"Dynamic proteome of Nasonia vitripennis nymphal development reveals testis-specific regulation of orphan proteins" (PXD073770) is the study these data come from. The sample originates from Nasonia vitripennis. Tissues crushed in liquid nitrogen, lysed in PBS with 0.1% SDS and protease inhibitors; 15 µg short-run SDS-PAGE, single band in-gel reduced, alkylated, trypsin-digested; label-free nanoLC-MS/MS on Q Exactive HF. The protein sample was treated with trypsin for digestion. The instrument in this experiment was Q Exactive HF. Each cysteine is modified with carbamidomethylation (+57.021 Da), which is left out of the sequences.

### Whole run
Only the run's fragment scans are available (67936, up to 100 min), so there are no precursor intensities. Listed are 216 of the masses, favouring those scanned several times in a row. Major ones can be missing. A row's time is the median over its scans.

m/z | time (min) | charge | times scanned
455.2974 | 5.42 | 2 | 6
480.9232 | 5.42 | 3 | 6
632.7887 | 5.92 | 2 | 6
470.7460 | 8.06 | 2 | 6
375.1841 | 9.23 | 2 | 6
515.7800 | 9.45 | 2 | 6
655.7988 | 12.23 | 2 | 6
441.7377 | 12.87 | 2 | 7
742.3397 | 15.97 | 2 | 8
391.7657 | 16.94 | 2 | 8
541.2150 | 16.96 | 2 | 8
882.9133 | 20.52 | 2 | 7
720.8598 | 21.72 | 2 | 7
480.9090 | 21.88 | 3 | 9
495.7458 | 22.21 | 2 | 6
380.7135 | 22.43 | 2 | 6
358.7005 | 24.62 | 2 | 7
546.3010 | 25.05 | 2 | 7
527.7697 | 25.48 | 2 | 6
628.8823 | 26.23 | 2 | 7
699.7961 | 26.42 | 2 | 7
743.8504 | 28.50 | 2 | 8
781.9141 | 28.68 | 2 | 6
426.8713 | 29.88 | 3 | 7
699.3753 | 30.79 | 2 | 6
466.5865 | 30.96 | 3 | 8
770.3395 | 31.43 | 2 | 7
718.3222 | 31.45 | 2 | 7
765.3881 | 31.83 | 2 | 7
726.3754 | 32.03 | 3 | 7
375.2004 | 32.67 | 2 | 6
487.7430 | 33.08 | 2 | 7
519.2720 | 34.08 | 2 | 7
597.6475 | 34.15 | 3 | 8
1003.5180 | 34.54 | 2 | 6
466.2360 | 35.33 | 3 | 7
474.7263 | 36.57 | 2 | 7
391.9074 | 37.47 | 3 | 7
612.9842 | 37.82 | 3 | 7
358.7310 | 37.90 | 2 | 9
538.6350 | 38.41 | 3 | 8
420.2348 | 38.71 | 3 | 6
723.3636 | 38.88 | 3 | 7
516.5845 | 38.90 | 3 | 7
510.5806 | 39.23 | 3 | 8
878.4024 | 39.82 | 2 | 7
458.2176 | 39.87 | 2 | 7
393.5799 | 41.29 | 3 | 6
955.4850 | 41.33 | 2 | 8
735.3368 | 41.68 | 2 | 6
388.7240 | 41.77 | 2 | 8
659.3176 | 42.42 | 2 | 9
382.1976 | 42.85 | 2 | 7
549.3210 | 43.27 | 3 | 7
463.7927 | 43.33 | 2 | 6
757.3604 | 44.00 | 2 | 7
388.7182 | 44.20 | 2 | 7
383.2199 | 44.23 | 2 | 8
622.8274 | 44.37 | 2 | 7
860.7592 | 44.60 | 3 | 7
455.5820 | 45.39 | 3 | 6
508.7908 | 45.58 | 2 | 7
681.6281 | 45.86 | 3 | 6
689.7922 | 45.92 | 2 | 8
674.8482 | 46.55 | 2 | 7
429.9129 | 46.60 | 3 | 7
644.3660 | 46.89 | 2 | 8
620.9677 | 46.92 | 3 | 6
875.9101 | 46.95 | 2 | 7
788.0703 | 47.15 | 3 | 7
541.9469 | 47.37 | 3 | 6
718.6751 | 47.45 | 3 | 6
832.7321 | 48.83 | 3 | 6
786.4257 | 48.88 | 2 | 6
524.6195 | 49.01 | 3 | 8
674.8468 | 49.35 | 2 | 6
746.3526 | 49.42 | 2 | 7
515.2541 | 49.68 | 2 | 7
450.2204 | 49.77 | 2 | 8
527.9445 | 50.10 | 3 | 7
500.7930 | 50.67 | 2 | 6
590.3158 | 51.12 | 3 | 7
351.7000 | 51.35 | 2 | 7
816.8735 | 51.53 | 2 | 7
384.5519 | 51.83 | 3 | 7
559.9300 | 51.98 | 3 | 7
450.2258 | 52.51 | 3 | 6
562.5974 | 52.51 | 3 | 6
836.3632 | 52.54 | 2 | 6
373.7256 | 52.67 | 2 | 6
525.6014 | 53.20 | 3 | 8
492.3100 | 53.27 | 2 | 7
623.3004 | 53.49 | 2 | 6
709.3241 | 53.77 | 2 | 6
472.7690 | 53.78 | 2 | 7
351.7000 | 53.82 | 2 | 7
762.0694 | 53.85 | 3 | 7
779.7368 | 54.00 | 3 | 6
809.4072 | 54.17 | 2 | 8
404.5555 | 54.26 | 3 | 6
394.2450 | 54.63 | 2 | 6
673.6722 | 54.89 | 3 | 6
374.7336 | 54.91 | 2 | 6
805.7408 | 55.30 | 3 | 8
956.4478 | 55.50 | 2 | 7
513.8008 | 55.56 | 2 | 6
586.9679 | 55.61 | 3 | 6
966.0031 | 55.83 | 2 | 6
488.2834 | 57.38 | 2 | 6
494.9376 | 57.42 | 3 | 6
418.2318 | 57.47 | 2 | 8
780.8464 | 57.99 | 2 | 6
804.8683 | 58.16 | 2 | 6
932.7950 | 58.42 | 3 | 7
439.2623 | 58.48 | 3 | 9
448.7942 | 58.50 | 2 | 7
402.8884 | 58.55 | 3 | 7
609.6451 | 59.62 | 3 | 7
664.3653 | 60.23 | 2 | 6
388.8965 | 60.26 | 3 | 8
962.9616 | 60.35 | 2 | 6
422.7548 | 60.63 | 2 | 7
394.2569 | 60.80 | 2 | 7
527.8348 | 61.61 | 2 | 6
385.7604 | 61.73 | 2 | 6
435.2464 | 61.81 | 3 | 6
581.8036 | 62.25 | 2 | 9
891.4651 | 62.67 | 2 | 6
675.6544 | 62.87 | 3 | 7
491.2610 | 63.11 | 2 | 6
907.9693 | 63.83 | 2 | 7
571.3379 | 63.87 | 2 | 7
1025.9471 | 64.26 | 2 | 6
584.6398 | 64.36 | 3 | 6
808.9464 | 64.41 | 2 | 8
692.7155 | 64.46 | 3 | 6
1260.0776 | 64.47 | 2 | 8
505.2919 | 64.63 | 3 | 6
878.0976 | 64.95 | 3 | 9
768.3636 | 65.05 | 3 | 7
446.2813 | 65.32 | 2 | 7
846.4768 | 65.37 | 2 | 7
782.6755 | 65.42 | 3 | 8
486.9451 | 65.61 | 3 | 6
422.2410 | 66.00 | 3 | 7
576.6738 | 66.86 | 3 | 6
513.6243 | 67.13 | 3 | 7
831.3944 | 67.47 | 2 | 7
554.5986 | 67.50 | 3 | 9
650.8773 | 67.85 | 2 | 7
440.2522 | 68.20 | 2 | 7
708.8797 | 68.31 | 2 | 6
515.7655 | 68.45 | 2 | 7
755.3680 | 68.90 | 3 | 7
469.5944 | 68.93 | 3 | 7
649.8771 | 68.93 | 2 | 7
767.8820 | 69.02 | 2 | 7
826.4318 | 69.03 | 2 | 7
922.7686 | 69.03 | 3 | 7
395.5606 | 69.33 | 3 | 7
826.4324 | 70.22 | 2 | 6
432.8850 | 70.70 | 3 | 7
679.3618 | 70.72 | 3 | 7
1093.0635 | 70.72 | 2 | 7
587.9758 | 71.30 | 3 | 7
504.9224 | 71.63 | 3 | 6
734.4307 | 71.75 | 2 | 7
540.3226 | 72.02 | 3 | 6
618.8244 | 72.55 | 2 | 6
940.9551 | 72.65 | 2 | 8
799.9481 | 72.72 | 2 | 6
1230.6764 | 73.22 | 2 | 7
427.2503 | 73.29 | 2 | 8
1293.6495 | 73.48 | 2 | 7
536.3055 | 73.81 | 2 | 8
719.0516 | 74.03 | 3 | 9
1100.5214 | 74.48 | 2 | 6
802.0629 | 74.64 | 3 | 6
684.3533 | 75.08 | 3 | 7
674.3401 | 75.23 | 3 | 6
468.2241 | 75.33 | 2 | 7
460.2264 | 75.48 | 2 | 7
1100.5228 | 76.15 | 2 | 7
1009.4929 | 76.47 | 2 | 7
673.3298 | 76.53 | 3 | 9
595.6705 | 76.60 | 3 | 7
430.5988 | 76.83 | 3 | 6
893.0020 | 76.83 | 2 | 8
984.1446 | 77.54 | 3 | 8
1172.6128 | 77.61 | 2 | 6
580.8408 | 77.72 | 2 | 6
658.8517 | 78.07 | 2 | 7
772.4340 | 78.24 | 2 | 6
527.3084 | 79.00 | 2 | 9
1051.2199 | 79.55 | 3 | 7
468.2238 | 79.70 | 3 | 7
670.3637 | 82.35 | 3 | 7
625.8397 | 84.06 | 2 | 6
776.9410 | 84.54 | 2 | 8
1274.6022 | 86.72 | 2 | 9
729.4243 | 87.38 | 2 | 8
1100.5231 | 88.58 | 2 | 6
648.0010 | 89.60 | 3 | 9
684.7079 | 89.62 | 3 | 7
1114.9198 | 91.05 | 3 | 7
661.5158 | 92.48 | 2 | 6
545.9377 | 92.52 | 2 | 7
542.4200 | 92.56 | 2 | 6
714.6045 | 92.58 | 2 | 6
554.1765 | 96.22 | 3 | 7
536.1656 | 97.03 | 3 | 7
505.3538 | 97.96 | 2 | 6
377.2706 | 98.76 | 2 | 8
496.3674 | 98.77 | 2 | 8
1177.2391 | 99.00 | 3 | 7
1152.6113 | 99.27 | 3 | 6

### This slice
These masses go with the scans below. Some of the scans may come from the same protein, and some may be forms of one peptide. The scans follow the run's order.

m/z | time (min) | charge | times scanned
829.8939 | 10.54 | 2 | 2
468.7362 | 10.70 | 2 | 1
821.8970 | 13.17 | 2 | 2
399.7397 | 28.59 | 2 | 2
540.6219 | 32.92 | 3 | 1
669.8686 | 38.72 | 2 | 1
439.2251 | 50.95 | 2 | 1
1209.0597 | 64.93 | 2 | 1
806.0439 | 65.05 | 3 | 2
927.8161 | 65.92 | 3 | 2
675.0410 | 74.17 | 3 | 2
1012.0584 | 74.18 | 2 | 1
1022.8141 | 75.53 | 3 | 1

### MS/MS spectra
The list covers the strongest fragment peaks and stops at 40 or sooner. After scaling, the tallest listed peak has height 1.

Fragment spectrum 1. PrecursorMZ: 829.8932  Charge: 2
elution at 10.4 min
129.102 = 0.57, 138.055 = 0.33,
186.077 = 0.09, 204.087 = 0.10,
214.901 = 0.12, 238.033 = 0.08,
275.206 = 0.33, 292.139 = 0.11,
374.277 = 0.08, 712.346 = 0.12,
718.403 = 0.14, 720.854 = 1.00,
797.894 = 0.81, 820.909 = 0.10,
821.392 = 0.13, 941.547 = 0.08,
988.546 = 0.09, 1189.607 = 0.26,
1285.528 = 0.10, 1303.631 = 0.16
Shortlist: {"AM[Oxidation]HNNSEVEEQVKK": "good, 90%"}
From: Leucine-rich PPR motif-containing protein, mitochondrial (A0A7M7LV84)
Peak assignments:
129.102 y1-H2O
275.206 y2
292.139 b3-CH4SO
374.277 y3
712.346 y12-NH3^2
720.854 y12^2
797.894 parent-CH4SO^2
821.392 parent-NH3^2
988.546 y8
1189.607 y10
1285.528 b11
1303.631 y11

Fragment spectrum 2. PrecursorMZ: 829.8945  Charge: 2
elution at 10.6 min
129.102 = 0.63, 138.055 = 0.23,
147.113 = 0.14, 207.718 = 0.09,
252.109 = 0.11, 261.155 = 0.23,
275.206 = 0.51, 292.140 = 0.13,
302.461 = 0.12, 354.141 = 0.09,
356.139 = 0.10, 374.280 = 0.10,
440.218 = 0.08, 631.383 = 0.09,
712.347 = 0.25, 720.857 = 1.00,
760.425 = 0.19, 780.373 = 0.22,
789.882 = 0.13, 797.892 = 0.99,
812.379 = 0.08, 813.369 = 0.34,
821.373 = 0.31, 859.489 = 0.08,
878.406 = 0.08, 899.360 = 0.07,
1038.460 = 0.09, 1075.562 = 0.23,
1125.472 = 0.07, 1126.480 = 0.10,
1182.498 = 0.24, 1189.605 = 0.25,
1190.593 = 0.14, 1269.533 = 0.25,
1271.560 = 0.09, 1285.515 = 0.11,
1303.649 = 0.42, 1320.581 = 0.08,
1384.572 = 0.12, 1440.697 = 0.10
The same precursor as scan 1 and at about the same time. Recurring here: scan 1's b11, y2, y3, y10, y11 and y12^2.
Shortlist: {"AM[Oxidation]HNNSEVEEQVKK": "firm, 99%"}
From: Leucine-rich PPR motif-containing protein, mitochondrial (A0A7M7LV84)
Peak assignments:
129.102 y1-H2O
147.113 y1
252.109 int HN
275.206 y2
292.140 b3-CH4SO
356.139 b3
374.280 y3
631.383 y5
712.347 y12-NH3^2
720.857 y12^2
760.425 y6
797.892 parent-CH4SO^2
821.373 parent-NH3^2
859.489 y7
899.360 b8
1075.562 y9
1189.605 y10
1285.515 b11
1303.649 y11
1320.581 b12-CH4SO
1384.572 b12
1440.697 y12

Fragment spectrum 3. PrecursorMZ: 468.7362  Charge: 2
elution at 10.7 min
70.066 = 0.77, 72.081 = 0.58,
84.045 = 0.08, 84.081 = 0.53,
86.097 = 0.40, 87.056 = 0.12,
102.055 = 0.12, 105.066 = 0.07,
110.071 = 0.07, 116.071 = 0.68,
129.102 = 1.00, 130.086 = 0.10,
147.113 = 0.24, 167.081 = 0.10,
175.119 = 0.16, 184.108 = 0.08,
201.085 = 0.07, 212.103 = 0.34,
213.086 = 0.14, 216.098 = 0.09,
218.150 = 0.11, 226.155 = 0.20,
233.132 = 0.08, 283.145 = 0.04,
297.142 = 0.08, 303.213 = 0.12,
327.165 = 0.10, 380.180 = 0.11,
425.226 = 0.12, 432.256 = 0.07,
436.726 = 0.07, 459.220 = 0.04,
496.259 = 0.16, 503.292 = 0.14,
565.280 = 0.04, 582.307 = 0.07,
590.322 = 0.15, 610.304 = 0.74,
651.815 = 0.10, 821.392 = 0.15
Shortlist: {"RGPNANPNP": "firm, 98%"}
From: 40S ribosomal protein S30 (100115833, A0A7M7HCB4)
Peak assignments:
70.066 immonium P
87.056 immonium N
116.071 y1
212.103 y2-H2O
213.086 y2-NH3
297.142 b6-NH3^2
327.165 y3
425.226 b4
496.259 b5
582.307 a6
610.304 b6
821.392 b8

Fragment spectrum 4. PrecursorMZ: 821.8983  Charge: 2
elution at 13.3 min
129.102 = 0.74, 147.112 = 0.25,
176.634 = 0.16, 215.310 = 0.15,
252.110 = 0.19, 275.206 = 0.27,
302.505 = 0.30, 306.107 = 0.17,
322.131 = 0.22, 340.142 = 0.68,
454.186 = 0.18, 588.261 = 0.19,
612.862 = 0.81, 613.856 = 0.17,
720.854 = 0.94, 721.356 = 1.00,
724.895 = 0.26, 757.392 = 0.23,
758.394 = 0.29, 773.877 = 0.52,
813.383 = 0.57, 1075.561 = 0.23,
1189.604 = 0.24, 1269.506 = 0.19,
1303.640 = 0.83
Compared with scan 1, this peptide measures about 15.99 Da lighter. Recurring here: that scan's y2, y10, y11 and y12^2.
Shortlist: {"AMHNNSEVEEQVKK": "firm, 99%"}
From: Leucine-rich PPR motif-containing protein, mitochondrial (A0A7M7LV84)
Peak assignments:
129.102 y1-H2O
147.112 y1
252.110 int HN
275.206 y2
322.131 b3-H2O
340.142 b3
454.186 b4
720.854 y12^2
721.356 y12^2 isotope
813.383 parent-NH3^2
1075.561 y9
1189.604 y10
1269.506 b11
1303.640 y11

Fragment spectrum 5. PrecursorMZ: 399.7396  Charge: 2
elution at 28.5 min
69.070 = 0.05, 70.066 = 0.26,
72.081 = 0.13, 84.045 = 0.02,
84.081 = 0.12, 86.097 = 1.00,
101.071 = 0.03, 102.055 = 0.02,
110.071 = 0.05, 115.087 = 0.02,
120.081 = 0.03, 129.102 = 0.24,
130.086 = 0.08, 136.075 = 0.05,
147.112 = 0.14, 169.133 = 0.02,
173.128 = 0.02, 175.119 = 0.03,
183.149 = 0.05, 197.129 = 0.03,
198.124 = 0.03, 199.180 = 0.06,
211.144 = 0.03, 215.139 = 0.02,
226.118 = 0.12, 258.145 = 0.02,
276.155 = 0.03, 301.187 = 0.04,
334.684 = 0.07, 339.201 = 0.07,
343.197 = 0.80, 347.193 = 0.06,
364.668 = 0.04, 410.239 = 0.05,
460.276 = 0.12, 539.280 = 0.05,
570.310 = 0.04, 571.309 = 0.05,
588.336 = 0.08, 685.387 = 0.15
Shortlist: {"IPQLAEK": "firm, 99%"}
From: Leucine-rich PPR motif-containing protein, mitochondrial (A0A7M7LV84)
Peak assignments:
70.066 immonium P
84.045 immonium E-H2O
84.081 immonium K-NH3
86.097 immonium L/I
101.071 immonium Q
102.055 immonium E
129.102 y1-H2O
130.086 y1-NH3
147.112 y1
183.149 a2
198.124 int PQ-CO
211.144 b2
226.118 int PQ
258.145 y2-H2O
276.155 y2
334.684 y6-NH3^2
339.201 b3
343.197 y6^2
347.193 y3
410.239 int PQLA
460.276 y4
539.280 int PQLAE
571.309 y5-NH3
588.336 y5
685.387 y6

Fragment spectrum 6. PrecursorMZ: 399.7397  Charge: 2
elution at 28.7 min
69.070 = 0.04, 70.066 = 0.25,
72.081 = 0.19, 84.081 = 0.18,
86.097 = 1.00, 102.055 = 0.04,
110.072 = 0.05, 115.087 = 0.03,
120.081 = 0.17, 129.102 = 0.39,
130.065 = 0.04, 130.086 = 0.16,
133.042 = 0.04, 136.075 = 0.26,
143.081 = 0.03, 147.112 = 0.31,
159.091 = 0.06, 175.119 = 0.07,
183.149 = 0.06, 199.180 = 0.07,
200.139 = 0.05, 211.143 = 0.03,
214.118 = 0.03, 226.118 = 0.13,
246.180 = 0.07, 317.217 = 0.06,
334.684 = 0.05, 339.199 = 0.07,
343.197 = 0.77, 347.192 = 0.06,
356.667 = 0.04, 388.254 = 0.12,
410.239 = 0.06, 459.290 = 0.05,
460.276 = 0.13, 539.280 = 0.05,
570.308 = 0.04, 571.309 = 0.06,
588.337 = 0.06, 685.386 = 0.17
Same precursor as scan 5 and at about the same time. Recurring here: scan 5's b2, b3, y1, y3, y4, y5, y6 and y6^2.
Shortlist: {"IPQLAEK": "firm, 99%"}
From: Leucine-rich PPR motif-containing protein, mitochondrial (A0A7M7LV84)
Peak assignments:
70.066 immonium P
84.081 immonium K-NH3
86.097 immonium L/I
102.055 immonium E
129.102 y1-H2O
130.086 y1-NH3
147.112 y1
183.149 a2
211.143 b2
226.118 int PQ
334.684 y6-NH3^2
339.199 b3
343.197 y6^2
347.192 y3
410.239 int PQLA
460.276 y4
539.280 int PQLAE
571.309 y5-NH3
588.337 y5
685.386 y6

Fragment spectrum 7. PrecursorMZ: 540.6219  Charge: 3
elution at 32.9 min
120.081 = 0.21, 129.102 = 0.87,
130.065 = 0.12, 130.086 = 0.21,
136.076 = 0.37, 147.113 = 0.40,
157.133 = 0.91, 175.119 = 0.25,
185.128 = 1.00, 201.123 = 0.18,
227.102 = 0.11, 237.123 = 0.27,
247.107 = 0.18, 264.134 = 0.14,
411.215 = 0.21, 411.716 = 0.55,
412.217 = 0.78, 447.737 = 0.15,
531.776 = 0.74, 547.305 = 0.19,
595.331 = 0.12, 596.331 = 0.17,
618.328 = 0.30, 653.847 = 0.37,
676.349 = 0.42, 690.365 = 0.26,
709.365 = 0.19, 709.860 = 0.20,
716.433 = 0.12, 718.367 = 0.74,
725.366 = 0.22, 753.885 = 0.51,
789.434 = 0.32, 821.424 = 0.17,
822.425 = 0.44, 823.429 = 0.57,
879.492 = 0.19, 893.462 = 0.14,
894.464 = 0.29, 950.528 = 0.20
Shortlist: {"LAEASALQFDDKRR": "good, 90%"}
From: Leucine-rich PPR motif-containing protein, mitochondrial (A0A7M7LV84)
Peak assignments:
120.081 immonium F
157.133 a2
175.119 y1
185.128 b2
618.328 y10^2
653.847 y11^2
709.365 y12-H2O^2
709.860 y12-NH3^2
718.367 y12^2
753.885 y13^2

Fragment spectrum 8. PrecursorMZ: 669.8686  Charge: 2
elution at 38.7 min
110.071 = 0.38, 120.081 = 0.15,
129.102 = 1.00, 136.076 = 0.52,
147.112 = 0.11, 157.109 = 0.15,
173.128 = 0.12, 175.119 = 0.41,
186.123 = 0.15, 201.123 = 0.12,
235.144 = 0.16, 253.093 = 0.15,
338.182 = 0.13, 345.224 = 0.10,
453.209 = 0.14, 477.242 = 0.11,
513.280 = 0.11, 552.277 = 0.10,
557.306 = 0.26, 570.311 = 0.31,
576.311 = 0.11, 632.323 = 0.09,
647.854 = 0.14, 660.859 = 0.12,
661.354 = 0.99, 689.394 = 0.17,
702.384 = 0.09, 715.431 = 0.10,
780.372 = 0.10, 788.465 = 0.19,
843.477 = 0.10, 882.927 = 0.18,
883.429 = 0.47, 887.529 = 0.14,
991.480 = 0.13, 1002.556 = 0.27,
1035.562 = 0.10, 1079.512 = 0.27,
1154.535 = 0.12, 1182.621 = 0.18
Shortlist: {"RFVNVVQTYGR": "firm, 99%"}
From: 40S ribosomal protein S30 (100115833, A0A7M7HCB4)
Peak assignments:
120.081 immonium F
136.076 immonium Y
157.109 y1-H2O
175.119 y1
660.859 parent-H2O^2
661.354 parent-NH3^2
715.431 b6
843.477 b7
1035.562 y9
1182.621 y10

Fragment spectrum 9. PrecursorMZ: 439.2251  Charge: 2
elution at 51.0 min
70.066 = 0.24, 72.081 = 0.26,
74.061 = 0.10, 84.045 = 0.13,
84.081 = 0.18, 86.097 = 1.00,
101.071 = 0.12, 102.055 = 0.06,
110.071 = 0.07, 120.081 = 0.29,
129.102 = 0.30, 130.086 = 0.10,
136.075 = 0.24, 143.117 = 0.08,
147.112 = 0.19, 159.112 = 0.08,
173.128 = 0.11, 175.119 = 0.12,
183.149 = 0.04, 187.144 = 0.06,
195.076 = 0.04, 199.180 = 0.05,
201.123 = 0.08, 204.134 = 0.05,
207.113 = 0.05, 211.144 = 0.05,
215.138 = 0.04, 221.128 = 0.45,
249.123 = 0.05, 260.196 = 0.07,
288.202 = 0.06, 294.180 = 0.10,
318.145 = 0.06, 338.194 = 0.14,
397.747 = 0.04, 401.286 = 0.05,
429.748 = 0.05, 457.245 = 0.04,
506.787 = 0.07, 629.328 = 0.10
Shortlist: {"TFATYFK": "firm, 99%"}
From: Leucine-rich PPR motif-containing protein, mitochondrial (A0A7M7LV84)
Peak assignments:
74.061 a1
84.081 immonium K-NH3
120.081 immonium F
129.102 y1-H2O
130.086 y1-NH3
136.075 immonium Y
147.112 y1
221.128 a2
249.123 b2
294.180 y2
457.245 y3
629.328 y5

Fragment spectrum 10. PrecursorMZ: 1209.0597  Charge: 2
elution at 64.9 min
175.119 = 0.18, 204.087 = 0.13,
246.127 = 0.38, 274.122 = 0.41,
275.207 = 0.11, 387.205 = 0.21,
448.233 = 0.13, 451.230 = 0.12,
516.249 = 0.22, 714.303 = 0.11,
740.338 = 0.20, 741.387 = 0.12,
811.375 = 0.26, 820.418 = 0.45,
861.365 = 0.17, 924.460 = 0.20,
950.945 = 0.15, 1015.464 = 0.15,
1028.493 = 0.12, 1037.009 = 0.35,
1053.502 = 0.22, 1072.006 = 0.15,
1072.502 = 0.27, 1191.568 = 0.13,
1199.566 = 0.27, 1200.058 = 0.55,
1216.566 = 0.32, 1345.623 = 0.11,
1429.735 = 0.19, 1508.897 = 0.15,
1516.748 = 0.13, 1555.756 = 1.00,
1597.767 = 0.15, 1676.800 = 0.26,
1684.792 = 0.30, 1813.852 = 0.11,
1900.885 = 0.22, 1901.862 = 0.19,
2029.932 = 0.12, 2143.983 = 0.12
Shortlist: {"CILESEEPNKYELAYECLR with an M+1 precursor": "firm, 99%"}
From: Leucine-rich PPR motif-containing protein, mitochondrial (A0A7M7LV84)
Peak assignments:
175.119 y1
246.127 a2
274.122 b2
387.205 b3
448.233 y3
516.249 b4
714.303 b6-H2O
740.338 y5
811.375 y6
861.365 b7
924.460 y7
950.945 y15^2
1015.464 y16^2
1053.502 y8
1072.006 y17^2
1072.502 y17^2 isotope
1199.566 parent-H2O^2
1200.058 parent-NH3^2
1216.566 y9
1345.623 b11-H2O
1555.756 y12
1676.800 b14
1684.792 y13
1813.852 y14
1900.885 y15
2029.932 y16

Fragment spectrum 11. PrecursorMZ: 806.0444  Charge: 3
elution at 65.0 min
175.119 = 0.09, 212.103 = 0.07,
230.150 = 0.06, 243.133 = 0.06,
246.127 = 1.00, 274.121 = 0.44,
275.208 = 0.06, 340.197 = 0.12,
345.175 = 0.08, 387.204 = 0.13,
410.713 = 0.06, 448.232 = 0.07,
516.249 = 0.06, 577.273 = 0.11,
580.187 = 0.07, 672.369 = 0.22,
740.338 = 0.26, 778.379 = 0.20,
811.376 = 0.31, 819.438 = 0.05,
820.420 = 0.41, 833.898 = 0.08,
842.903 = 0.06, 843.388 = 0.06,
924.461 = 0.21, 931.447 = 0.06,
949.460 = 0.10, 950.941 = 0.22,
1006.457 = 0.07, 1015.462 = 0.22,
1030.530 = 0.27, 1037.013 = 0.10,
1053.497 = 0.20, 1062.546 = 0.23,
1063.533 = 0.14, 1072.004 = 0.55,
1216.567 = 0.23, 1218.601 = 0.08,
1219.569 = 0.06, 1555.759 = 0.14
Shortlist: {"CILESEEPNKYELAYECLR": "firm, 99%"}
From: Leucine-rich PPR motif-containing protein, mitochondrial (A0A7M7LV84)
Peak assignments:
175.119 y1
212.103 int PN
243.133 int LE
246.127 a2
274.121 b2
340.197 int PNK
387.204 b3
448.232 y3
516.249 b4
577.273 y4
740.338 y5
778.379 y12^2
811.376 y6
833.898 y13-H2O^2
842.903 y13^2
924.461 y7
950.941 y15^2
1006.457 y16-H2O^2
1015.462 y16^2
1053.497 y8
1072.004 y17^2
1216.567 y9
1555.759 y12
Apparently also in the isolation window: TKDPWLCSPNGVLEPFEGDKK (3+), giving b2 230.150, y2 275.208, b3 345.175, y7 820.420, y8 949.460, y9 1062.546

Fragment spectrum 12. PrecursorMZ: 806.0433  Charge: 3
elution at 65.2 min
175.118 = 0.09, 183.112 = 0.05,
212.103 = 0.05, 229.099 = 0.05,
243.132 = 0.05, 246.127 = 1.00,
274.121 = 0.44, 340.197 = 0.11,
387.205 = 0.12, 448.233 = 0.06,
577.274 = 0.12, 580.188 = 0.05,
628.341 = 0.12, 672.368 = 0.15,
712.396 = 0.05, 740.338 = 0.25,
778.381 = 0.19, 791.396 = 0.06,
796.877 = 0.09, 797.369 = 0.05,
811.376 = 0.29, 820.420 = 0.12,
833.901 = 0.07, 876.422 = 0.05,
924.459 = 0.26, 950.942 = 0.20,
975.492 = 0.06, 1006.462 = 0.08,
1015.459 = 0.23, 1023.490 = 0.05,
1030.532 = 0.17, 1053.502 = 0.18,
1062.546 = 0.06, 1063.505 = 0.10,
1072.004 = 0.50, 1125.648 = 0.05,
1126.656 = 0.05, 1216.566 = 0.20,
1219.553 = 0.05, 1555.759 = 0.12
Same precursor as scan 11 and at about the same time. Recurring here: that scan's y7, y8, y9, y12, y12^2, y15^2, y16^2 and y17^2.
Shortlist: {"CILESEEPNKYELAYECLR": "firm, 99%"}
From: Leucine-rich PPR motif-containing protein, mitochondrial (A0A7M7LV84)
Peak assignments:
175.118 y1
212.103 int PN
243.132 int LE
246.127 a2
274.121 b2
340.197 int PNK
387.205 b3
448.233 y3
577.274 y4
740.338 y5
778.381 y12^2
811.376 y6
833.901 y13-H2O^2
924.459 y7
950.942 y15^2
1006.462 y16-H2O^2
1015.459 y16^2
1053.502 y8
1072.004 y17^2
1216.566 y9
1555.759 y12

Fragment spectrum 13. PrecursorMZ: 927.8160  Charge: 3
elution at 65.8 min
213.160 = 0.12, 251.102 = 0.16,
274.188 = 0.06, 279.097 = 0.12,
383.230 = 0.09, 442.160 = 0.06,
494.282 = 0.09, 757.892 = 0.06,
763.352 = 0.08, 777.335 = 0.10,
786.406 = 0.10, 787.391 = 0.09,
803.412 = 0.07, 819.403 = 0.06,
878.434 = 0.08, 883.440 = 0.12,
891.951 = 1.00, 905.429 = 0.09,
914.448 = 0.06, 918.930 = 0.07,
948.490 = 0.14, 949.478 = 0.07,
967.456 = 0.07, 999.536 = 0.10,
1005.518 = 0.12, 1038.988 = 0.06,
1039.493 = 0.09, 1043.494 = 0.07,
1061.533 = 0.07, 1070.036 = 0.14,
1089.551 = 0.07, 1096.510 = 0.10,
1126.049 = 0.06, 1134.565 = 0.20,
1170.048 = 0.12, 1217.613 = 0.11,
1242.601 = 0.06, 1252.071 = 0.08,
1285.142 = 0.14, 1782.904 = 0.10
Shortlist: {"VISTLEENLPNGPSIQALKTENEER": "firm, 99%"}
From: Leucine-rich PPR motif-containing protein, mitochondrial (A0A7M7LV84)
Peak assignments:
213.160 b2
383.230 b4-H2O
757.892 y13^2
777.335 y6
786.406 y14^2
883.440 y16-NH3^2
891.951 y16^2
905.429 y7
948.490 y17^2
999.536 b9
1005.518 y18^2
1061.533 y19-NH3^2
1070.036 y19^2
1089.551 y9
1126.049 y20-NH3^2
1134.565 y20^2
1217.613 y10
1285.142 y23^2
1782.904 y16

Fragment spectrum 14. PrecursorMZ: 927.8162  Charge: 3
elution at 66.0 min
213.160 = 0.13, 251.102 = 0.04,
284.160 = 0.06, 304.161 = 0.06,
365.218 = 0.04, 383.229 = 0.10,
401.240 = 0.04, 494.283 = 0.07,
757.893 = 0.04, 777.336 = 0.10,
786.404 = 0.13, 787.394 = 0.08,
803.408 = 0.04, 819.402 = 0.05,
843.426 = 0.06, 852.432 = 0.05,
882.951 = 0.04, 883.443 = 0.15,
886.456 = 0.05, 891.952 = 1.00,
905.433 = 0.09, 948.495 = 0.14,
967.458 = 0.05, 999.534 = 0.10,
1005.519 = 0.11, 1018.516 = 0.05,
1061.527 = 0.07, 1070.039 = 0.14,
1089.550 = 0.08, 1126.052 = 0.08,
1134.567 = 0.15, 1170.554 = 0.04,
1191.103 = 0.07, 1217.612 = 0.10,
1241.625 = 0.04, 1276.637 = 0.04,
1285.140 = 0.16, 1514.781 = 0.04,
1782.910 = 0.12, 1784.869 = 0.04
The same precursor as scan 13 and at about the same time. Shared peaks include that scan's y14^2, y16, y16^2, y17^2, y18^2, y19^2, y20^2 and y23^2.
Shortlist: {"VISTLEENLPNGPSIQALKTENEER": "firm, 99%"}
From: Leucine-rich PPR motif-containing protein, mitochondrial (A0A7M7LV84)
Peak assignments:
213.160 b2
304.161 y2
383.229 b4-H2O
401.240 b4
757.893 y13^2
777.336 y6
786.404 y14^2
843.426 y15^2
882.951 y16-H2O^2
883.443 y16-NH3^2
886.456 b8
891.952 y16^2
905.433 y7
948.495 y17^2
999.534 b9
1005.519 y18^2
1018.516 y8
1061.527 y19-NH3^2
1070.039 y19^2
1089.550 y9
1126.052 y20-NH3^2
1134.567 y20^2
1191.103 y21^2
1217.612 y10
1241.625 y22^2
1276.637 y23-NH3^2
1285.140 y23^2
1514.781 y13
1782.910 y16

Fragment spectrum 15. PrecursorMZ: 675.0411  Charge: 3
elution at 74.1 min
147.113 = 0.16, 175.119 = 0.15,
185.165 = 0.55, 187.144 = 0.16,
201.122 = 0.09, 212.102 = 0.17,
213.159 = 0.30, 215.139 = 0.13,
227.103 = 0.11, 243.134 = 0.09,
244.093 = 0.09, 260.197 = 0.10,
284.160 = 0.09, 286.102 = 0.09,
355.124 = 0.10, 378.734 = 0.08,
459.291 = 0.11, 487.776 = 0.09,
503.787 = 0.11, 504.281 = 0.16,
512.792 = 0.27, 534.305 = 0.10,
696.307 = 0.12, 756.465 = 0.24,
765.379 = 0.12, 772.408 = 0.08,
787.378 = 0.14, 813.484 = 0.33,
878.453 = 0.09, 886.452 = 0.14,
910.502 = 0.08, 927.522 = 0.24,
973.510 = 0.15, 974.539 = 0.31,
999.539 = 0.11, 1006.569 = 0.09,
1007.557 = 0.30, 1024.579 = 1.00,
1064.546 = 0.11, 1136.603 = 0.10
Against scan 13, this peptide measures about 758.32 Da lighter. Recurring here: that scan's b2 and b9. Shifted by that mass, divided by the ion's charge: scan 13's y10 to 459.291 (y4 here), y13^2 to 378.734 (y7^2 here), y16 to 1024.579 (y10 here), y16^2 to 512.792 (y10^2 here).
Shortlist: {"VISTLEENLPNGPSIQALK": "firm, 99%"}
From: Leucine-rich PPR motif-containing protein, mitochondrial (A0A7M7LV84)
Peak assignments:
147.113 y1
185.165 a2
187.144 int TL-CO
201.122 int IS
212.102 int PN
213.159 b2
215.139 int TL
243.134 int LE
244.093 int EN
260.197 y2
378.734 y7^2
459.291 y4
503.787 y10-H2O^2
504.281 y10-NH3^2
512.792 y10^2
756.465 y7
772.408 b7
813.484 y8
886.452 b8
910.502 y9-NH3
927.522 y9
999.539 b9
1006.569 y10-H2O
1007.557 y10-NH3
1024.579 y10

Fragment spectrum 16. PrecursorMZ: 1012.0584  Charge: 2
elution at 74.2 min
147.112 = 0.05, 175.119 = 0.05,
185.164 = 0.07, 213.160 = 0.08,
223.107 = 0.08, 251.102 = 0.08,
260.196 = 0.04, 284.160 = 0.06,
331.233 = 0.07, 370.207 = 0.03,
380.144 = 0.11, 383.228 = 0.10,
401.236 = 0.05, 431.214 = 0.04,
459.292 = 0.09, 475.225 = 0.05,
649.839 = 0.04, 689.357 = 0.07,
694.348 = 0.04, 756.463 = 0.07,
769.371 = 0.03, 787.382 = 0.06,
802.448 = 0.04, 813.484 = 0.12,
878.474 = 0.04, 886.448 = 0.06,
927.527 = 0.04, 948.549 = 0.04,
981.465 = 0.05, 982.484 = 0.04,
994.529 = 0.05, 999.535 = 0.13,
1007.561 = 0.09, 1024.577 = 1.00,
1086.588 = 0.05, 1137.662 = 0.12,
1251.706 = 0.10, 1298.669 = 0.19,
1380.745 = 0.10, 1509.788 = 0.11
The same neutral mass as scan 15, in a different charge state and at about the same time. Recurring here: scan 15's b9, y1, y2, y4, y7, y8, y9 and y10.
Shortlist: {"VISTLEENLPNGPSIQALK": "firm, 99%"}
From: Leucine-rich PPR motif-containing protein, mitochondrial (A0A7M7LV84)
Peak assignments:
147.112 y1
185.164 a2
213.160 b2
260.196 y2
331.233 y3
383.228 b4-H2O
401.236 b4
431.214 int STLE
459.292 y4
756.463 y7
813.484 y8
886.448 b8
927.527 y9
999.535 b9
1024.577 y10
1137.662 y11
1251.706 y12
1380.745 y13
1509.788 y14

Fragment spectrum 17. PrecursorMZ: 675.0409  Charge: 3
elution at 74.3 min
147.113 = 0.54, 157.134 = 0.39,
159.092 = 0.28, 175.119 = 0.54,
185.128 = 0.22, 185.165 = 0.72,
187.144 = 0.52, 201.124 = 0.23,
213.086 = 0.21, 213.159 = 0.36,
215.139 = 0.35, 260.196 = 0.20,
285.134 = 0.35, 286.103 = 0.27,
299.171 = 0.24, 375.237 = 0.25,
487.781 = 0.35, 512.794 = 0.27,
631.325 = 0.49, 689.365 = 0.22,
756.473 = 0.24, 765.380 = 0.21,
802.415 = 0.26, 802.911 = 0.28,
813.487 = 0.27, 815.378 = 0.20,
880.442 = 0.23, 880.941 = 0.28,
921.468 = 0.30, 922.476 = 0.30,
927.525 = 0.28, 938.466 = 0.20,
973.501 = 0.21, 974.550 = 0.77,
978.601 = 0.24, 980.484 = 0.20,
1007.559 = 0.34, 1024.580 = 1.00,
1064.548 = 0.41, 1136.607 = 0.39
The same precursor as scan 15 and at about the same time. The peaks in common include that scan's b2, y1, y2, y7, y8, y9, y10 and y10^2.
Shortlist: {"VISTLEENLPNGPSIQALK": "good, 90%"}
From: Leucine-rich PPR motif-containing protein, mitochondrial (A0A7M7LV84)
Peak assignments:
147.113 y1
185.165 a2
213.159 b2
260.196 y2
512.794 y10^2
756.473 y7
813.487 y8
927.525 y9
1007.559 y10-NH3
1024.580 y10

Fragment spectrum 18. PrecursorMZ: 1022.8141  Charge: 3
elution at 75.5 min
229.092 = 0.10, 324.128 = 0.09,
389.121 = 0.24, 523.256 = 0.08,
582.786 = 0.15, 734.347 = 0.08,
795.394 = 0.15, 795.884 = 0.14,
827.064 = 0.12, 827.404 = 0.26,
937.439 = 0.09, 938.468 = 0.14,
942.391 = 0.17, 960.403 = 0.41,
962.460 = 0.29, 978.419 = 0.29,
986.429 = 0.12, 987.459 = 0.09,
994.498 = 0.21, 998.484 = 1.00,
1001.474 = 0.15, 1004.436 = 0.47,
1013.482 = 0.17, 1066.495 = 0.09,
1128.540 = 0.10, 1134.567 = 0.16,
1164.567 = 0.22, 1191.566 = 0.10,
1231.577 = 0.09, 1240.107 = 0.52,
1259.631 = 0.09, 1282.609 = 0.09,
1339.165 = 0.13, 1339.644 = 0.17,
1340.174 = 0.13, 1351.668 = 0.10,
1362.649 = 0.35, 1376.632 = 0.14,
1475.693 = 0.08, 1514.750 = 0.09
Shortlist: no reliable match

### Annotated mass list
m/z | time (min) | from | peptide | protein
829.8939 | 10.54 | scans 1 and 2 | AM[Oxidation]HNNSEVEEQVKK | Leucine-rich PPR motif-containing protein, mitochondrial (A0A7M7LV84)
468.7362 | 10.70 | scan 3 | RGPNANPNP | 40S ribosomal protein S30 (A0A7M7HCB4)
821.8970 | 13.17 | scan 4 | AMHNNSEVEEQVKK | Leucine-rich PPR motif-containing protein, mitochondrial (A0A7M7LV84)
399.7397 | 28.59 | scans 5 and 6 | IPQLAEK | Leucine-rich PPR motif-containing protein, mitochondrial (A0A7M7LV84)
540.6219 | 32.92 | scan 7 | LAEASALQFDDKRR | Leucine-rich PPR motif-containing protein, mitochondrial (A0A7M7LV84)
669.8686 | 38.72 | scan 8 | RFVNVVQTYGR | 40S ribosomal protein S30 (A0A7M7HCB4)
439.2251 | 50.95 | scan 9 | TFATYFK | Leucine-rich PPR motif-containing protein, mitochondrial (A0A7M7LV84)
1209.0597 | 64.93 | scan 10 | CILESEEPNKYELAYECLR with an M+1 precursor | Leucine-rich PPR motif-containing protein, mitochondrial (A0A7M7LV84)
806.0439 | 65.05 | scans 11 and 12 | CILESEEPNKYELAYECLR | Leucine-rich PPR motif-containing protein, mitochondrial (A0A7M7LV84)
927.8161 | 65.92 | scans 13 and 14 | VISTLEENLPNGPSIQALKTENEER | Leucine-rich PPR motif-containing protein, mitochondrial (A0A7M7LV84)
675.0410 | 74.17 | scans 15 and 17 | VISTLEENLPNGPSIQALK | Leucine-rich PPR motif-containing protein, mitochondrial (A0A7M7LV84)
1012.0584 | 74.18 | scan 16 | VISTLEENLPNGPSIQALK | Leucine-rich PPR motif-containing protein, mitochondrial (A0A7M7LV84)
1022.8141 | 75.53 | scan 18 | unknown | -

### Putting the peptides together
- Scans 1, 2, 4, 5, 6, 7, 9, 10, 11, 12, 13, 14, 15, 16 and 17: 7 peptides of Leucine-rich PPR motif-containing protein, mitochondrial (A0A7M7LV84). These scans cover residues 1173-1186, 1247-1293 and 1308-1332 of its 1339 residues.
- Scans 3 and 8: 2 peptides of 40S ribosomal protein S30 (100115833, A0A7M7HCB4). These scans cover residues 109-119 and 121-129 of its 129 residues.